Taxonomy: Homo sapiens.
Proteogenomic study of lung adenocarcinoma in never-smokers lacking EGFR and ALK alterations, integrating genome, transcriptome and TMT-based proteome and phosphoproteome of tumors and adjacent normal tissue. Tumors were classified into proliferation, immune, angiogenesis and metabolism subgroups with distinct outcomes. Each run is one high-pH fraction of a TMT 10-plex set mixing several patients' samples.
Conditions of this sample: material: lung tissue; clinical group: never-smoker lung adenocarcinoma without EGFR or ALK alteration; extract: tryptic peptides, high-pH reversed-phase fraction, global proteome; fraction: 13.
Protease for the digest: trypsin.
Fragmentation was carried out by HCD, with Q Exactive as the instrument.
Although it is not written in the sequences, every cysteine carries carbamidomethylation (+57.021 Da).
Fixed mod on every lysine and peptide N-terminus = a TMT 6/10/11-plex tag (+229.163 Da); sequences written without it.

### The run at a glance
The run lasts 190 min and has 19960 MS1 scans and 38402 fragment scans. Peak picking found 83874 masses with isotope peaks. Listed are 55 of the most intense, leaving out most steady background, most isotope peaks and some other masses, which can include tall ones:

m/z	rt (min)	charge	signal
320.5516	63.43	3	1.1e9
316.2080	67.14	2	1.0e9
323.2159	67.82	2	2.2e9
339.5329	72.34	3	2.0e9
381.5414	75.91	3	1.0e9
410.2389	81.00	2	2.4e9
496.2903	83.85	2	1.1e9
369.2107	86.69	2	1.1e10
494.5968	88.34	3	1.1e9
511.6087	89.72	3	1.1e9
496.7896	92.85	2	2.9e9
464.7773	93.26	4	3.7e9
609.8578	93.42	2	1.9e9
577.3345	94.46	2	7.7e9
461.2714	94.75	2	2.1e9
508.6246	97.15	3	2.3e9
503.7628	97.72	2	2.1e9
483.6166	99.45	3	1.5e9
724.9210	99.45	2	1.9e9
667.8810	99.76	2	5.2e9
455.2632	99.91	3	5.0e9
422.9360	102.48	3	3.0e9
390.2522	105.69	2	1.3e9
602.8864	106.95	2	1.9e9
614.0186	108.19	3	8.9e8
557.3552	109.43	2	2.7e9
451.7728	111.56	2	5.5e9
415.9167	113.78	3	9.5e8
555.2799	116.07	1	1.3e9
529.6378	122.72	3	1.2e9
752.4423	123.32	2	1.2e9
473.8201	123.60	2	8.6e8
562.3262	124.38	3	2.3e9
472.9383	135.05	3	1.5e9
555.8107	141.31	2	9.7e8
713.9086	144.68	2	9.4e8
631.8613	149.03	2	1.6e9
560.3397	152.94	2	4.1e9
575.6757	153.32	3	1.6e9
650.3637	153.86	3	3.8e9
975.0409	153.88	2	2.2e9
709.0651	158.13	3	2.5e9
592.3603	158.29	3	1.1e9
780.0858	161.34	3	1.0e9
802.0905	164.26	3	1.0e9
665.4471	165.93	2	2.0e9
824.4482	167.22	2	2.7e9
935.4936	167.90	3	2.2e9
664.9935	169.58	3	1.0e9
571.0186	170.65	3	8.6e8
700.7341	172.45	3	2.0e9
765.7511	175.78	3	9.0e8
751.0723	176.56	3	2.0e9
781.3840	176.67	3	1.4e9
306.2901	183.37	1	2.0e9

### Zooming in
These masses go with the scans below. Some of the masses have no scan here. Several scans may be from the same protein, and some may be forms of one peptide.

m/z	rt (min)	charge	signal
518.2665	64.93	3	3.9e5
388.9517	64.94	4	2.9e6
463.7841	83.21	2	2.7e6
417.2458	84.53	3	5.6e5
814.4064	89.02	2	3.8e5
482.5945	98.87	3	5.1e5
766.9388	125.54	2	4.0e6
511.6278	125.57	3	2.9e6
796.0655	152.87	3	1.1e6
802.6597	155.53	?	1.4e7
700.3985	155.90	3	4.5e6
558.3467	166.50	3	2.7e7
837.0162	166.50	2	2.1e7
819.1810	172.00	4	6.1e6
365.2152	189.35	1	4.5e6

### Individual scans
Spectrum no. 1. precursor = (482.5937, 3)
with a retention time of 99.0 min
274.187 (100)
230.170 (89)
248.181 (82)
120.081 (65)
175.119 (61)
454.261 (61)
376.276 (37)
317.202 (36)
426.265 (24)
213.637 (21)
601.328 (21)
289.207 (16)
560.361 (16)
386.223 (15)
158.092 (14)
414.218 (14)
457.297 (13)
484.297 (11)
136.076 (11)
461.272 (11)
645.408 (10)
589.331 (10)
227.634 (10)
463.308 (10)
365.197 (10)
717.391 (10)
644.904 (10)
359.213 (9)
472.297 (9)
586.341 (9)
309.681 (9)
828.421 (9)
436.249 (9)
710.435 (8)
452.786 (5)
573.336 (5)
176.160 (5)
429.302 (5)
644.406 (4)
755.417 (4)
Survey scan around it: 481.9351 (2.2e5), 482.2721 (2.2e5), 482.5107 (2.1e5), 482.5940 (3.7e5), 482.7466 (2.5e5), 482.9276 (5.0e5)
Assignment: SHFQQSLDVR
Confidence in the match: 99%
Could also be: none close
From: Glutamine and serine-rich protein 1 (QSER1, Q2KHR3)
What each peak is:
274.187 (100) "y_2"
230.170 (89) "intact tag"
248.181 (82) "?"
120.081 (65) "F immonium"
175.119 (61) "y_1"
454.261 (61) "b_2"
376.276 (37) "?"
317.202 (36) "b_1"
426.265 (24) "a_2"
213.637 (21) "?"
601.328 (21) "b_3"
289.207 (16) "a_1"
560.361 (16) "?"
386.223 (15) "?"
158.092 (14) "y_1-NH3"
414.218 (14) "y_7-H2O(2+)"
457.297 (13) "?"
484.297 (11) "?"
136.076 (11) "?"
461.272 (11) "?"
645.408 (10) "?"
589.331 (10) "y_5"
227.634 (10) "b_2(2+)"
463.308 (10) "?"
365.197 (10) "b_4(2+)"
717.391 (10) "y_6"
644.904 (10) "?"
359.213 (9) "?"
472.297 (9) "?"
586.341 (9) "?"
309.681 (9) "?"
828.421 (9) "y_7-NH3"
436.249 (9) "b_2-H2O"
710.435 (8) "?"
452.786 (5) "?"
573.336 (5) "a_3"
176.160 (5) "?"
429.302 (5) "?"
644.406 (4) "?"
755.417 (4) "?"

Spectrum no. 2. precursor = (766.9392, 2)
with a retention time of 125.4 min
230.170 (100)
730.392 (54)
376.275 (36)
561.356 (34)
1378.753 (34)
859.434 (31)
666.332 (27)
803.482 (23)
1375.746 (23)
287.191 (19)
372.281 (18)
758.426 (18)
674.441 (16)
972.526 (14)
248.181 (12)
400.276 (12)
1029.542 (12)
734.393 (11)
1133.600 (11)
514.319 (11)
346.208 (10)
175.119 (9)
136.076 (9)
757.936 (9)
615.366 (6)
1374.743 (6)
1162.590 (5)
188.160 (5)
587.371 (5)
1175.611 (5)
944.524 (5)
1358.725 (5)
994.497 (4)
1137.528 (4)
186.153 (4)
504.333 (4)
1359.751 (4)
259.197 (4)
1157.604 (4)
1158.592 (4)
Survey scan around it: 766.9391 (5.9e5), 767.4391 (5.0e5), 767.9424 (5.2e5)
Assignment: GLNTDELGQK
Confidence in the match: 99%
Could also be: none close
From: Spartin (SPART, Q8N0X7)
What each peak is:
230.170 (100) "intact tag"
730.392 (54) "b_5"
376.275 (36) "y_1"
561.356 (34) "y_3"
1378.753 (34) "?"
859.434 (31) "b_6"
666.332 (27) "?"
803.482 (23) "y_5"
1375.746 (23) "?"
287.191 (19) "b_1"
372.281 (18) "a_2"
758.426 (18) "prec-NH3(2+)"
674.441 (16) "y_4"
972.526 (14) "b_7"
248.181 (12) "?"
400.276 (12) "b_2"
1029.542 (12) "b_8"
734.393 (11) "?"
1133.600 (11) "y_8"
514.319 (11) "b_3"
346.208 (10) "?"
175.119 (9) "?"
136.076 (9) "?"
757.936 (9) "prec-H2O(2+)"
615.366 (6) "b_4"
1374.743 (6) "?"
1162.590 (5) "?"
188.160 (5) "?"
587.371 (5) "a_4"
1175.611 (5) "?"
944.524 (5) "a_7"
1358.725 (5) "?"
994.497 (4) "?"
1137.528 (4) "?"
186.153 (4) "?"
504.333 (4) "y_2"
1359.751 (4) "?"
259.197 (4) "a_1"
1157.604 (4) "b_9"
1158.592 (4) "?"

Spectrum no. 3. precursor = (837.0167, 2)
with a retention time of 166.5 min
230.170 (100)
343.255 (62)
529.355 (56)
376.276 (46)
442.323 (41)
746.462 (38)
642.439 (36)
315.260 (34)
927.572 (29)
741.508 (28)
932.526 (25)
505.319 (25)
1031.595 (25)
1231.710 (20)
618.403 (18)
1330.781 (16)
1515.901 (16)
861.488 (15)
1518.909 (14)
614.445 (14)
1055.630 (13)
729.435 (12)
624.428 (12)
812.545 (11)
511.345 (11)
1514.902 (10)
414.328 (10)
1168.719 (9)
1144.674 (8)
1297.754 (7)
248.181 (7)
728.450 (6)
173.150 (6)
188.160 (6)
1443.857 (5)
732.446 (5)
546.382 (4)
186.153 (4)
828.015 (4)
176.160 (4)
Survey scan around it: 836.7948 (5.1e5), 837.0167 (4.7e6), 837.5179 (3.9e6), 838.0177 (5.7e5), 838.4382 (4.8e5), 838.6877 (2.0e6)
Assignment: LVSIVADQLEK
Confidence in the match: 99%
Could also be: none close
From: UDP-N-acetylglucosamine--peptide N-acetylglucosaminyltransferase 110 kDa subunit (OGT, O15294)
What each peak is:
230.170 (100) "intact tag"
343.255 (62) "b_1"
529.355 (56) "b_3"
376.276 (46) "y_1"
442.323 (41) "b_2"
746.462 (38) "y_4"
642.439 (36) "b_4"
315.260 (34) "a_1"
927.572 (29) "b_7"
741.508 (28) "b_5"
932.526 (25) "y_6"
505.319 (25) "y_2"
1031.595 (25) "y_7"
1231.710 (20) "y_9"
618.403 (18) "y_3"
1330.781 (16) "y_10"
1515.901 (16) "?"
861.488 (15) "y_5"
1518.909 (14) "?"
614.445 (14) "a_4"
1055.630 (13) "b_8"
729.435 (12) "y_4-NH3"
624.428 (12) "b_4-H2O"
812.545 (11) "b_6"
511.345 (11) "b_3-H2O"
1514.902 (10) "?"
414.328 (10) "a_2"
1168.719 (9) "b_9"
1144.674 (8) "y_8"
1297.754 (7) "b_10"
248.181 (7) "?"
728.450 (6) "y_4-H2O"
173.150 (6) "?"
188.160 (6) "?"
1443.857 (5) "?"
732.446 (5) "?"
546.382 (4) "?"
186.153 (4) "?"
828.015 (4) "prec-H2O(2+)"
176.160 (4) "?"

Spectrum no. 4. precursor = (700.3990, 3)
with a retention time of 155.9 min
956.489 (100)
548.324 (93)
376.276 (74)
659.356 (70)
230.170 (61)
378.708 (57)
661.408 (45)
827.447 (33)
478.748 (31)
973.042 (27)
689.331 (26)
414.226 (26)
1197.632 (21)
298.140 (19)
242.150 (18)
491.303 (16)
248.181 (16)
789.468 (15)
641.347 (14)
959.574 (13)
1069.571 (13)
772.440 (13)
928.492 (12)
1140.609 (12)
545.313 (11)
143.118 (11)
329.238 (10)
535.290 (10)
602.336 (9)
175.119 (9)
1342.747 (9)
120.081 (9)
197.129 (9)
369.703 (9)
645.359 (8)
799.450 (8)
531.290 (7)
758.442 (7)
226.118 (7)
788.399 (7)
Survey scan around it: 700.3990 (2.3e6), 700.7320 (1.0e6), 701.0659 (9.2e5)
Assignment: VSEGGPAEIAGLQIGDK
Confidence in the match: 99%
Could also be: none close
From: Tax1-binding protein 3 (TAX1BP3, O14907)
What each peak is:
956.489 (100) "b_8"
548.324 (93) "y_3"
376.276 (74) "y_1"
659.356 (70) "b_5"
230.170 (61) "intact tag"
378.708 (57) "?"
661.408 (45) "y_4"
827.447 (33) "b_7"
478.748 (31) "?"
973.042 (27) "?"
689.331 (26) "?"
414.226 (26) "?"
1197.632 (21) "b_11"
298.140 (19) "int. PAE"
242.150 (18) "int. LQ"
491.303 (16) "y_2"
248.181 (16) "?"
789.468 (15) "y_5"
641.347 (14) "b_5-H2O"
959.574 (13) "y_7"
1069.571 (13) "b_9"
772.440 (13) "y_5-NH3"
928.492 (12) "a_8"
1140.609 (12) "b_10"
545.313 (11) "b_3"
143.118 (11) "?"
329.238 (10) "b_1"
535.290 (10) "?"
602.336 (9) "b_4"
175.119 (9) "?"
1342.747 (9) "?"
120.081 (9) "?"
197.129 (9) "?"
369.703 (9) "?"
645.359 (8) "?"
799.450 (8) "a_7"
531.290 (7) "?"
758.442 (7) "?"
226.118 (7) "int. GPA"
788.399 (7) "?"

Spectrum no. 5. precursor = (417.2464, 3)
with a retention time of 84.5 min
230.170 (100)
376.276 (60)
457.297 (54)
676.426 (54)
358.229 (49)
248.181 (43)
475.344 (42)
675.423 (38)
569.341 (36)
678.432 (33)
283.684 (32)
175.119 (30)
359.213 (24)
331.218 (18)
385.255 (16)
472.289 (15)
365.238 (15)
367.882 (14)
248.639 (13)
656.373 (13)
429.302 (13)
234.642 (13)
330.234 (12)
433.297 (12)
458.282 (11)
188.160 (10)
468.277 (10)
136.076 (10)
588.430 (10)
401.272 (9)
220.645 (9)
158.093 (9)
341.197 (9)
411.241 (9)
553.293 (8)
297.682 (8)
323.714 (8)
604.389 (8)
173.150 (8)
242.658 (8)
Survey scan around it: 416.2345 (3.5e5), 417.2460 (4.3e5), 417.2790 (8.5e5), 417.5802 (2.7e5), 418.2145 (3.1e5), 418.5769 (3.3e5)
Assignment: QVHSPSPLR
Confidence in the match: 99%
Could also be: none close
From: RCC1 domain-containing protein 1 (RCCD1, A6NED2)
What each peak is:
230.170 (100) "intact tag"
376.276 (60) "?"
457.297 (54) "b_2"
676.426 (54) "?"
358.229 (49) "b_1"
248.181 (43) "?"
475.344 (42) "?"
675.423 (38) "?"
569.341 (36) "y_5"
678.432 (33) "?"
283.684 (32) "?"
175.119 (30) "y_1"
359.213 (24) "?"
331.218 (18) "?"
385.255 (16) "y_3"
472.289 (15) "y_4"
365.238 (15) "?"
367.882 (14) "?"
248.639 (13) "?"
656.373 (13) "y_6"
429.302 (13) "a_2"
234.642 (13) "?"
330.234 (12) "a_1"
433.297 (12) "?"
458.282 (11) "?"
188.160 (10) "?"
468.277 (10) "?"
136.076 (10) "?"
588.430 (10) "?"
401.272 (9) "?"
220.645 (9) "?"
158.093 (9) "y_1-NH3"
341.197 (9) "b_4(2+)"
411.241 (9) "prec-H2O(3+)"
553.293 (8) "?"
297.682 (8) "b_3(2+)"
323.714 (8) "?"
604.389 (8) "?"
173.150 (8) "?"
242.658 (8) "?"

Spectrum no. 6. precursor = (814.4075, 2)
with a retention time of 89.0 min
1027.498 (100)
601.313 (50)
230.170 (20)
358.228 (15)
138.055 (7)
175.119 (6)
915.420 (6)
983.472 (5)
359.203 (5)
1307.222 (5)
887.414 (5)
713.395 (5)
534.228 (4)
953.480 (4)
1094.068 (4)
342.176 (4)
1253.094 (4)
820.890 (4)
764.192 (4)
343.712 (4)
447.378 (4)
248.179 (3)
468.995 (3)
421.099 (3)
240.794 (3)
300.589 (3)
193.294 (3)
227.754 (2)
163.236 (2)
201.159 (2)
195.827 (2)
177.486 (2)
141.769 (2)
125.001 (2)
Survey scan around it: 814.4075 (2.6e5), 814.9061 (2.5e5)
Assignment: QQDPGCPGVTPSR
Confidence in the match: 90%
Could also be: none close
From: Inactive tyrosine-protein kinase PRAG1 (PRAG1, Q86YV5)
What each peak is:
1027.498 (100) "y_10"
601.313 (50) "b_3"
230.170 (20) "intact tag"
358.228 (15) "b_1"
138.055 (7) "?"
175.119 (6) "y_1"
915.420 (6) "b_6"
983.472 (5) "?"
359.203 (5) "y_3"
1307.222 (5) "?"
887.414 (5) "?"
713.395 (5) "y_7"
534.228 (4) "?"
953.480 (4) "?"
1094.068 (4) "?"
342.176 (4) "y_3-NH3"
1253.094 (4) "?"
820.890 (4) "?"
764.192 (4) "?"
343.712 (4) "?"
447.378 (4) "?"
248.179 (3) "?"
468.995 (3) "?"
421.099 (3) "?"
240.794 (3) "?"
300.589 (3) "?"
193.294 (3) "?"
227.754 (2) "?"
163.236 (2) "?"
201.159 (2) "?"
195.827 (2) "?"
177.486 (2) "?"
141.769 (2) "?"
125.001 (2) "?"

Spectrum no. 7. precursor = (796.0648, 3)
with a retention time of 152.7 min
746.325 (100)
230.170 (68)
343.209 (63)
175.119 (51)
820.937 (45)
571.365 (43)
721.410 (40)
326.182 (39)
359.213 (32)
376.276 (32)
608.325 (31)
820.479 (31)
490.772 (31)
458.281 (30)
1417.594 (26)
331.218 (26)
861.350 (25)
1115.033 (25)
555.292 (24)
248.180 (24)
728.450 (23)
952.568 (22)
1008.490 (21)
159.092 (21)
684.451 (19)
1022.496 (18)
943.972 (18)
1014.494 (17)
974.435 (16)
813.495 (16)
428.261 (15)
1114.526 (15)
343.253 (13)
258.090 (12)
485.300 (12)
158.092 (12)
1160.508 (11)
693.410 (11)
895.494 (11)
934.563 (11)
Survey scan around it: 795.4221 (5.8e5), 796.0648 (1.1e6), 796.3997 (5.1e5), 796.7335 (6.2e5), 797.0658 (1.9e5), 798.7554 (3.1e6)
Assignment: EVLLERPCWLDGGCEPAR
Confidence in the match: 99%
Could also be: none close
From: Isoform 6 of Plectin (PLEC, Q15149-6)
What each peak is:
746.325 (100) "y_7"
230.170 (68) "intact tag"
343.209 (63) "y_3"
175.119 (51) "y_1"
820.937 (45) "b_11(2+)"
571.365 (43) "b_3"
721.410 (40) "?"
326.182 (39) "y_3-NH3"
359.213 (32) "b_1"
376.276 (32) "?"
608.325 (31) "?"
820.479 (31) "?"
490.772 (31) "?"
458.281 (30) "b_2"
1417.594 (26) "y_12"
331.218 (26) "a_1"
861.350 (25) "y_8"
1115.033 (25) "?"
555.292 (24) "?"
248.180 (24) "?"
728.450 (23) "?"
952.568 (22) "b_6-NH3"
1008.490 (21) "?"
159.092 (21) "W immonium"
684.451 (19) "b_4"
1022.496 (18) "b_15(2+)"
943.972 (18) "?"
1014.494 (17) "y_17(2+)"
974.435 (16) "y_9"
813.495 (16) "b_5"
428.261 (15) "?"
1114.526 (15) "?"
343.253 (13) "?"
258.090 (12) "int. PC"
485.300 (12) "b_6(2+)"
158.092 (12) "y_1-NH3"
1160.508 (11) "y_10"
693.410 (11) "?"
895.494 (11) "?"
934.563 (11) "?"

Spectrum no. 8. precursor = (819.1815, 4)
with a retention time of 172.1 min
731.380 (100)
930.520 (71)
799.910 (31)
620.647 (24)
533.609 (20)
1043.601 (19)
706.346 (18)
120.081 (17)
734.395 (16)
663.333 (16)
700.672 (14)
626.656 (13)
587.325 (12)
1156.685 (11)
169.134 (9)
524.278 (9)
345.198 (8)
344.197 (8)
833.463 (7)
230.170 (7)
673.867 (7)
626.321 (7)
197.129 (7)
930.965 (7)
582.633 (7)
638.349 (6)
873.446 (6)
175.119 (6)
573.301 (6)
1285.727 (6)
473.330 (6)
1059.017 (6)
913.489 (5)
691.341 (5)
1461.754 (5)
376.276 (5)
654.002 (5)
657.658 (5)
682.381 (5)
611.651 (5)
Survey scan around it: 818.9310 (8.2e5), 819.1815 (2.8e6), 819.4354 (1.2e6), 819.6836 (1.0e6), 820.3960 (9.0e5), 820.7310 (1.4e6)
Assignment: DIESIRNFAADHFNQEILPVFLNANR via the M+1 peak
Confidence in the match: 98%
Could also be: none close
From: Aspartate--tRNA ligase, mitochondrial (DARS2, Q6PI48)
What each peak is:
731.380 (100) "b_11(2+)"
930.520 (71) "y_8"
799.910 (31) "b_12(2+)"
620.647 (24) "b_14(3+)"
533.609 (20) "b_12(3+)"
1043.601 (19) "y_9"
706.346 (18) "b_16(3+)"
120.081 (17) "F immonium"
734.395 (16) "y_6"
663.333 (16) "b_15(3+)"
700.672 (14) "?"
626.656 (13) "?"
587.325 (12) "b_3"
1156.685 (11) "y_10"
169.134 (9) "int. PV-CO"
524.278 (9) "?"
345.198 (8) "b_1"
344.197 (8) "int. PVF"
833.463 (7) "y_7"
230.170 (7) "intact tag"
673.867 (7) "b_10(2+)"
626.321 (7) "?"
197.129 (7) "int. PV"
930.965 (7) "?"
582.633 (7) "b_13(3+)"
638.349 (6) "b_9(2+)"
873.446 (6) "b_13(2+)"
175.119 (6) "y_1"
573.301 (6) "?"
1285.727 (6) "y_11"
473.330 (6) "?"
1059.017 (6) "b_16(2+)"
913.489 (5) "y_8-NH3"
691.341 (5) "?"
1461.754 (5) "b_11"
376.276 (5) "?"
654.002 (5) "?"
657.658 (5) "?"
682.381 (5) "?"
611.651 (5) "?"

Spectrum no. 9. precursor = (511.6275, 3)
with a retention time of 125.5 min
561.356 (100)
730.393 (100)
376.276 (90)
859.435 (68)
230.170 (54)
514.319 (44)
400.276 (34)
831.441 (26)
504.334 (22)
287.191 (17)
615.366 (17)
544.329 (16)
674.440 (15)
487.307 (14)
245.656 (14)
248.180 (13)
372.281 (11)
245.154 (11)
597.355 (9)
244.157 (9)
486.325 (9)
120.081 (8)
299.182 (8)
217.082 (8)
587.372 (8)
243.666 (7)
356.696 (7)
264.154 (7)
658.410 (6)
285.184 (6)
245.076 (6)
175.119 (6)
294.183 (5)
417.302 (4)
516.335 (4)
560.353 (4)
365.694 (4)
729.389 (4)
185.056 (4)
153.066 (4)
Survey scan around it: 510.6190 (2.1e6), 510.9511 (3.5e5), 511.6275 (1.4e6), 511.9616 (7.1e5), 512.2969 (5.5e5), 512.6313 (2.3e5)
Same neutral mass as scan 2, at another charge and at about the same time. Shared peaks include scan 2's b_3, b_4, b_5, b_6, y_1, y_2, y_3 and y_4.
Assignment: GLNTDELGQK
Confidence in the match: 99%
Could also be: none close
From: Spartin (SPART, Q8N0X7)
What each peak is:
561.356 (100) "y_3"
730.393 (100) "b_5"
376.276 (90) "y_1"
859.435 (68) "b_6"
230.170 (54) "intact tag"
514.319 (44) "b_3"
400.276 (34) "b_2"
831.441 (26) "a_6"
504.334 (22) "y_2"
287.191 (17) "b_1"
615.366 (17) "b_4"
544.329 (16) "y_3-NH3"
674.440 (15) "y_4"
487.307 (14) "y_2-NH3"
245.656 (14) "?"
248.180 (13) "?"
372.281 (11) "a_2"
245.154 (11) "?"
597.355 (9) "b_4-H2O"
244.157 (9) "y_2-NH3(2+)"
486.325 (9) "a_3"
120.081 (8) "?"
299.182 (8) "?"
217.082 (8) "int. TD"
587.372 (8) "a_4"
243.666 (7) "?"
356.696 (7) "?"
264.154 (7) "?"
658.410 (6) "?"
285.184 (6) "?"
245.076 (6) "int. DE"
175.119 (6) "?"
294.183 (5) "?"
417.302 (4) "?"
516.335 (4) "?"
560.353 (4) "?"
365.694 (4) "?"
729.389 (4) "?"
185.056 (4) "?"
153.066 (4) "?"

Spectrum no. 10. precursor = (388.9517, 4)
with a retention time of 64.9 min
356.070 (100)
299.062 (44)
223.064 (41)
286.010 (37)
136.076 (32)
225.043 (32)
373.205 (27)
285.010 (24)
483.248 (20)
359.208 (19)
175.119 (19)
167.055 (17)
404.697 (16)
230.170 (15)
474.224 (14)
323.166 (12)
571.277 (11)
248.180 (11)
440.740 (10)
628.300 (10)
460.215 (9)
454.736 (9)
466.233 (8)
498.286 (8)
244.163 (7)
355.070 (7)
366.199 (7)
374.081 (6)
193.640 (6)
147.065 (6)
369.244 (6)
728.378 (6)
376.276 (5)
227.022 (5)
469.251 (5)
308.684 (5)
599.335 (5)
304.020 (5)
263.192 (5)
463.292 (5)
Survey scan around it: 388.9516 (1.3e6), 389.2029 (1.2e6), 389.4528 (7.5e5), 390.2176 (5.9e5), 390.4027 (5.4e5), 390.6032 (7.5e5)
Assignment: RETEYGPCRR
Confidence in the match: 99%
Could also be: none close
From: Insulin-like growth factor-binding protein 3 (IGFBP3, P17936)
What each peak is:
356.070 (100) "?"
299.062 (44) "?"
223.064 (41) "?"
286.010 (37) "?"
136.076 (32) "Y immonium"
225.043 (32) "?"
373.205 (27) "b_4(2+)"
285.010 (24) "?"
483.248 (20) "b_6(2+)"
359.208 (19) "?"
175.119 (19) "y_1"
167.055 (17) "?"
404.697 (16) "y_6(2+)"
230.170 (15) "intact tag"
474.224 (14) "y_3-NH3"
323.166 (12) "y_5(2+)"
571.277 (11) "y_4-NH3"
248.180 (11) "?"
440.740 (10) "?"
628.300 (10) "y_5-NH3"
460.215 (9) "y_7-H2O(2+)"
454.736 (9) "b_5(2+)"
466.233 (8) "?"
498.286 (8) "b_2-NH3"
244.163 (7) "?"
355.070 (7) "?"
366.199 (7) "?"
374.081 (6) "?"
193.640 (6) "b_1(2+)"
147.065 (6) "?"
369.244 (6) "?"
728.378 (6) "b_4-NH3"
376.276 (5) "?"
227.022 (5) "?"
469.251 (5) "?"
308.684 (5) "b_3(2+)"
599.335 (5) "b_3-NH3"
304.020 (5) "?"
263.192 (5) "?"
463.292 (5) "?"

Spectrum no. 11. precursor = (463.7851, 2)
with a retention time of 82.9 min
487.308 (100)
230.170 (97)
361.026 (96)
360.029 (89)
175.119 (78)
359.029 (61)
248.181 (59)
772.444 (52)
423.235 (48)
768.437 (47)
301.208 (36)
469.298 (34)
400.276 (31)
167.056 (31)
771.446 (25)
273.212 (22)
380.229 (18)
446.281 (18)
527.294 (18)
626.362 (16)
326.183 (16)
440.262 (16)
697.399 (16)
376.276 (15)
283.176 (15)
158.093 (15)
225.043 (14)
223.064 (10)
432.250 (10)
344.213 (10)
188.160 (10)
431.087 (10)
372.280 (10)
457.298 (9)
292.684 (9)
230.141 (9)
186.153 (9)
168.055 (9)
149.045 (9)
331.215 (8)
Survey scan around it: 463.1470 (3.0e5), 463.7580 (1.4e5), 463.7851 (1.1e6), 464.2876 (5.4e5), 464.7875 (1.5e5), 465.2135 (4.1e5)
Assignment: AVSPPAR
Confidence in the match: 65%
Could also be: none close
From: Cysteine-rich secretory protein 3 (CRISP3, P54108), if the peptide is right
What each peak is:
487.308 (100) "b_3"
230.170 (97) "intact tag"
361.026 (96) "?"
360.029 (89) "?"
175.119 (78) "y_1"
359.029 (61) "?"
248.181 (59) "?"
772.444 (52) "?"
423.235 (48) "y_4-NH3"
768.437 (47) "?"
301.208 (36) "b_1"
469.298 (34) "b_3-H2O"
400.276 (31) "b_2"
167.056 (31) "?"
771.446 (25) "?"
273.212 (22) "a_1"
380.229 (18) "?"
446.281 (18) "?"
527.294 (18) "y_5"
626.362 (16) "y_6"
326.183 (16) "y_3-NH3"
440.262 (16) "y_4"
697.399 (16) "?"
376.276 (15) "?"
283.176 (15) "?"
158.093 (15) "y_1-NH3"
225.043 (14) "?"
223.064 (10) "?"
432.250 (10) "?"
344.213 (10) "?"
188.160 (10) "?"
431.087 (10) "?"
372.280 (10) "a_2"
457.298 (9) "?"
292.684 (9) "?"
230.141 (9) "?"
186.153 (9) "?"
168.055 (9) "?"
149.045 (9) "?"
331.215 (8) "?"

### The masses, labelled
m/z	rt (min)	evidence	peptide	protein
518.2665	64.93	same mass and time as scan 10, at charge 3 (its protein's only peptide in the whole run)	RETEYGPCRR	IGFBP3 (rests on one peptide)
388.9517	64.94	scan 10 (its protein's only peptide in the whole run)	RETEYGPCRR	IGFBP3 (rests on one peptide)
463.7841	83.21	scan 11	AVSPPAR (uncertain)	CRISP3, if the peptide is right
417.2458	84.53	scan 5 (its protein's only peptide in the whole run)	QVHSPSPLR	RCCD1 (rests on one peptide)
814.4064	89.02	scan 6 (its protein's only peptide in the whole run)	QQDPGCPGVTPSR	PRAG1 (rests on one peptide)
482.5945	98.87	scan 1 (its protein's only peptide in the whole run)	SHFQQSLDVR	QSER1 (rests on one peptide)
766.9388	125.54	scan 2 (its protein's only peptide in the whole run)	GLNTDELGQK	SPART (rests on one peptide)
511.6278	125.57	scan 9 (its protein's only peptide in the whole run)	GLNTDELGQK	SPART (rests on one peptide)
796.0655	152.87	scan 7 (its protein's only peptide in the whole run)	EVLLERPCWLDGGCEPAR	PLEC (rests on one peptide)
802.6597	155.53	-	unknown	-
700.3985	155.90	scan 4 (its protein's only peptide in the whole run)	VSEGGPAEIAGLQIGDK	TAX1BP3 (rests on one peptide)
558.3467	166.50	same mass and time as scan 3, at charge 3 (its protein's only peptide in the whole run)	LVSIVADQLEK	OGT (rests on one peptide)
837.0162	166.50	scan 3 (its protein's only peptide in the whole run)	LVSIVADQLEK	OGT (rests on one peptide)
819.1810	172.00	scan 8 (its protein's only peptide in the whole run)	DIESIRNFAADHFNQEILPVFLNANR via the M+1 peak	DARS2 (rests on one peptide)
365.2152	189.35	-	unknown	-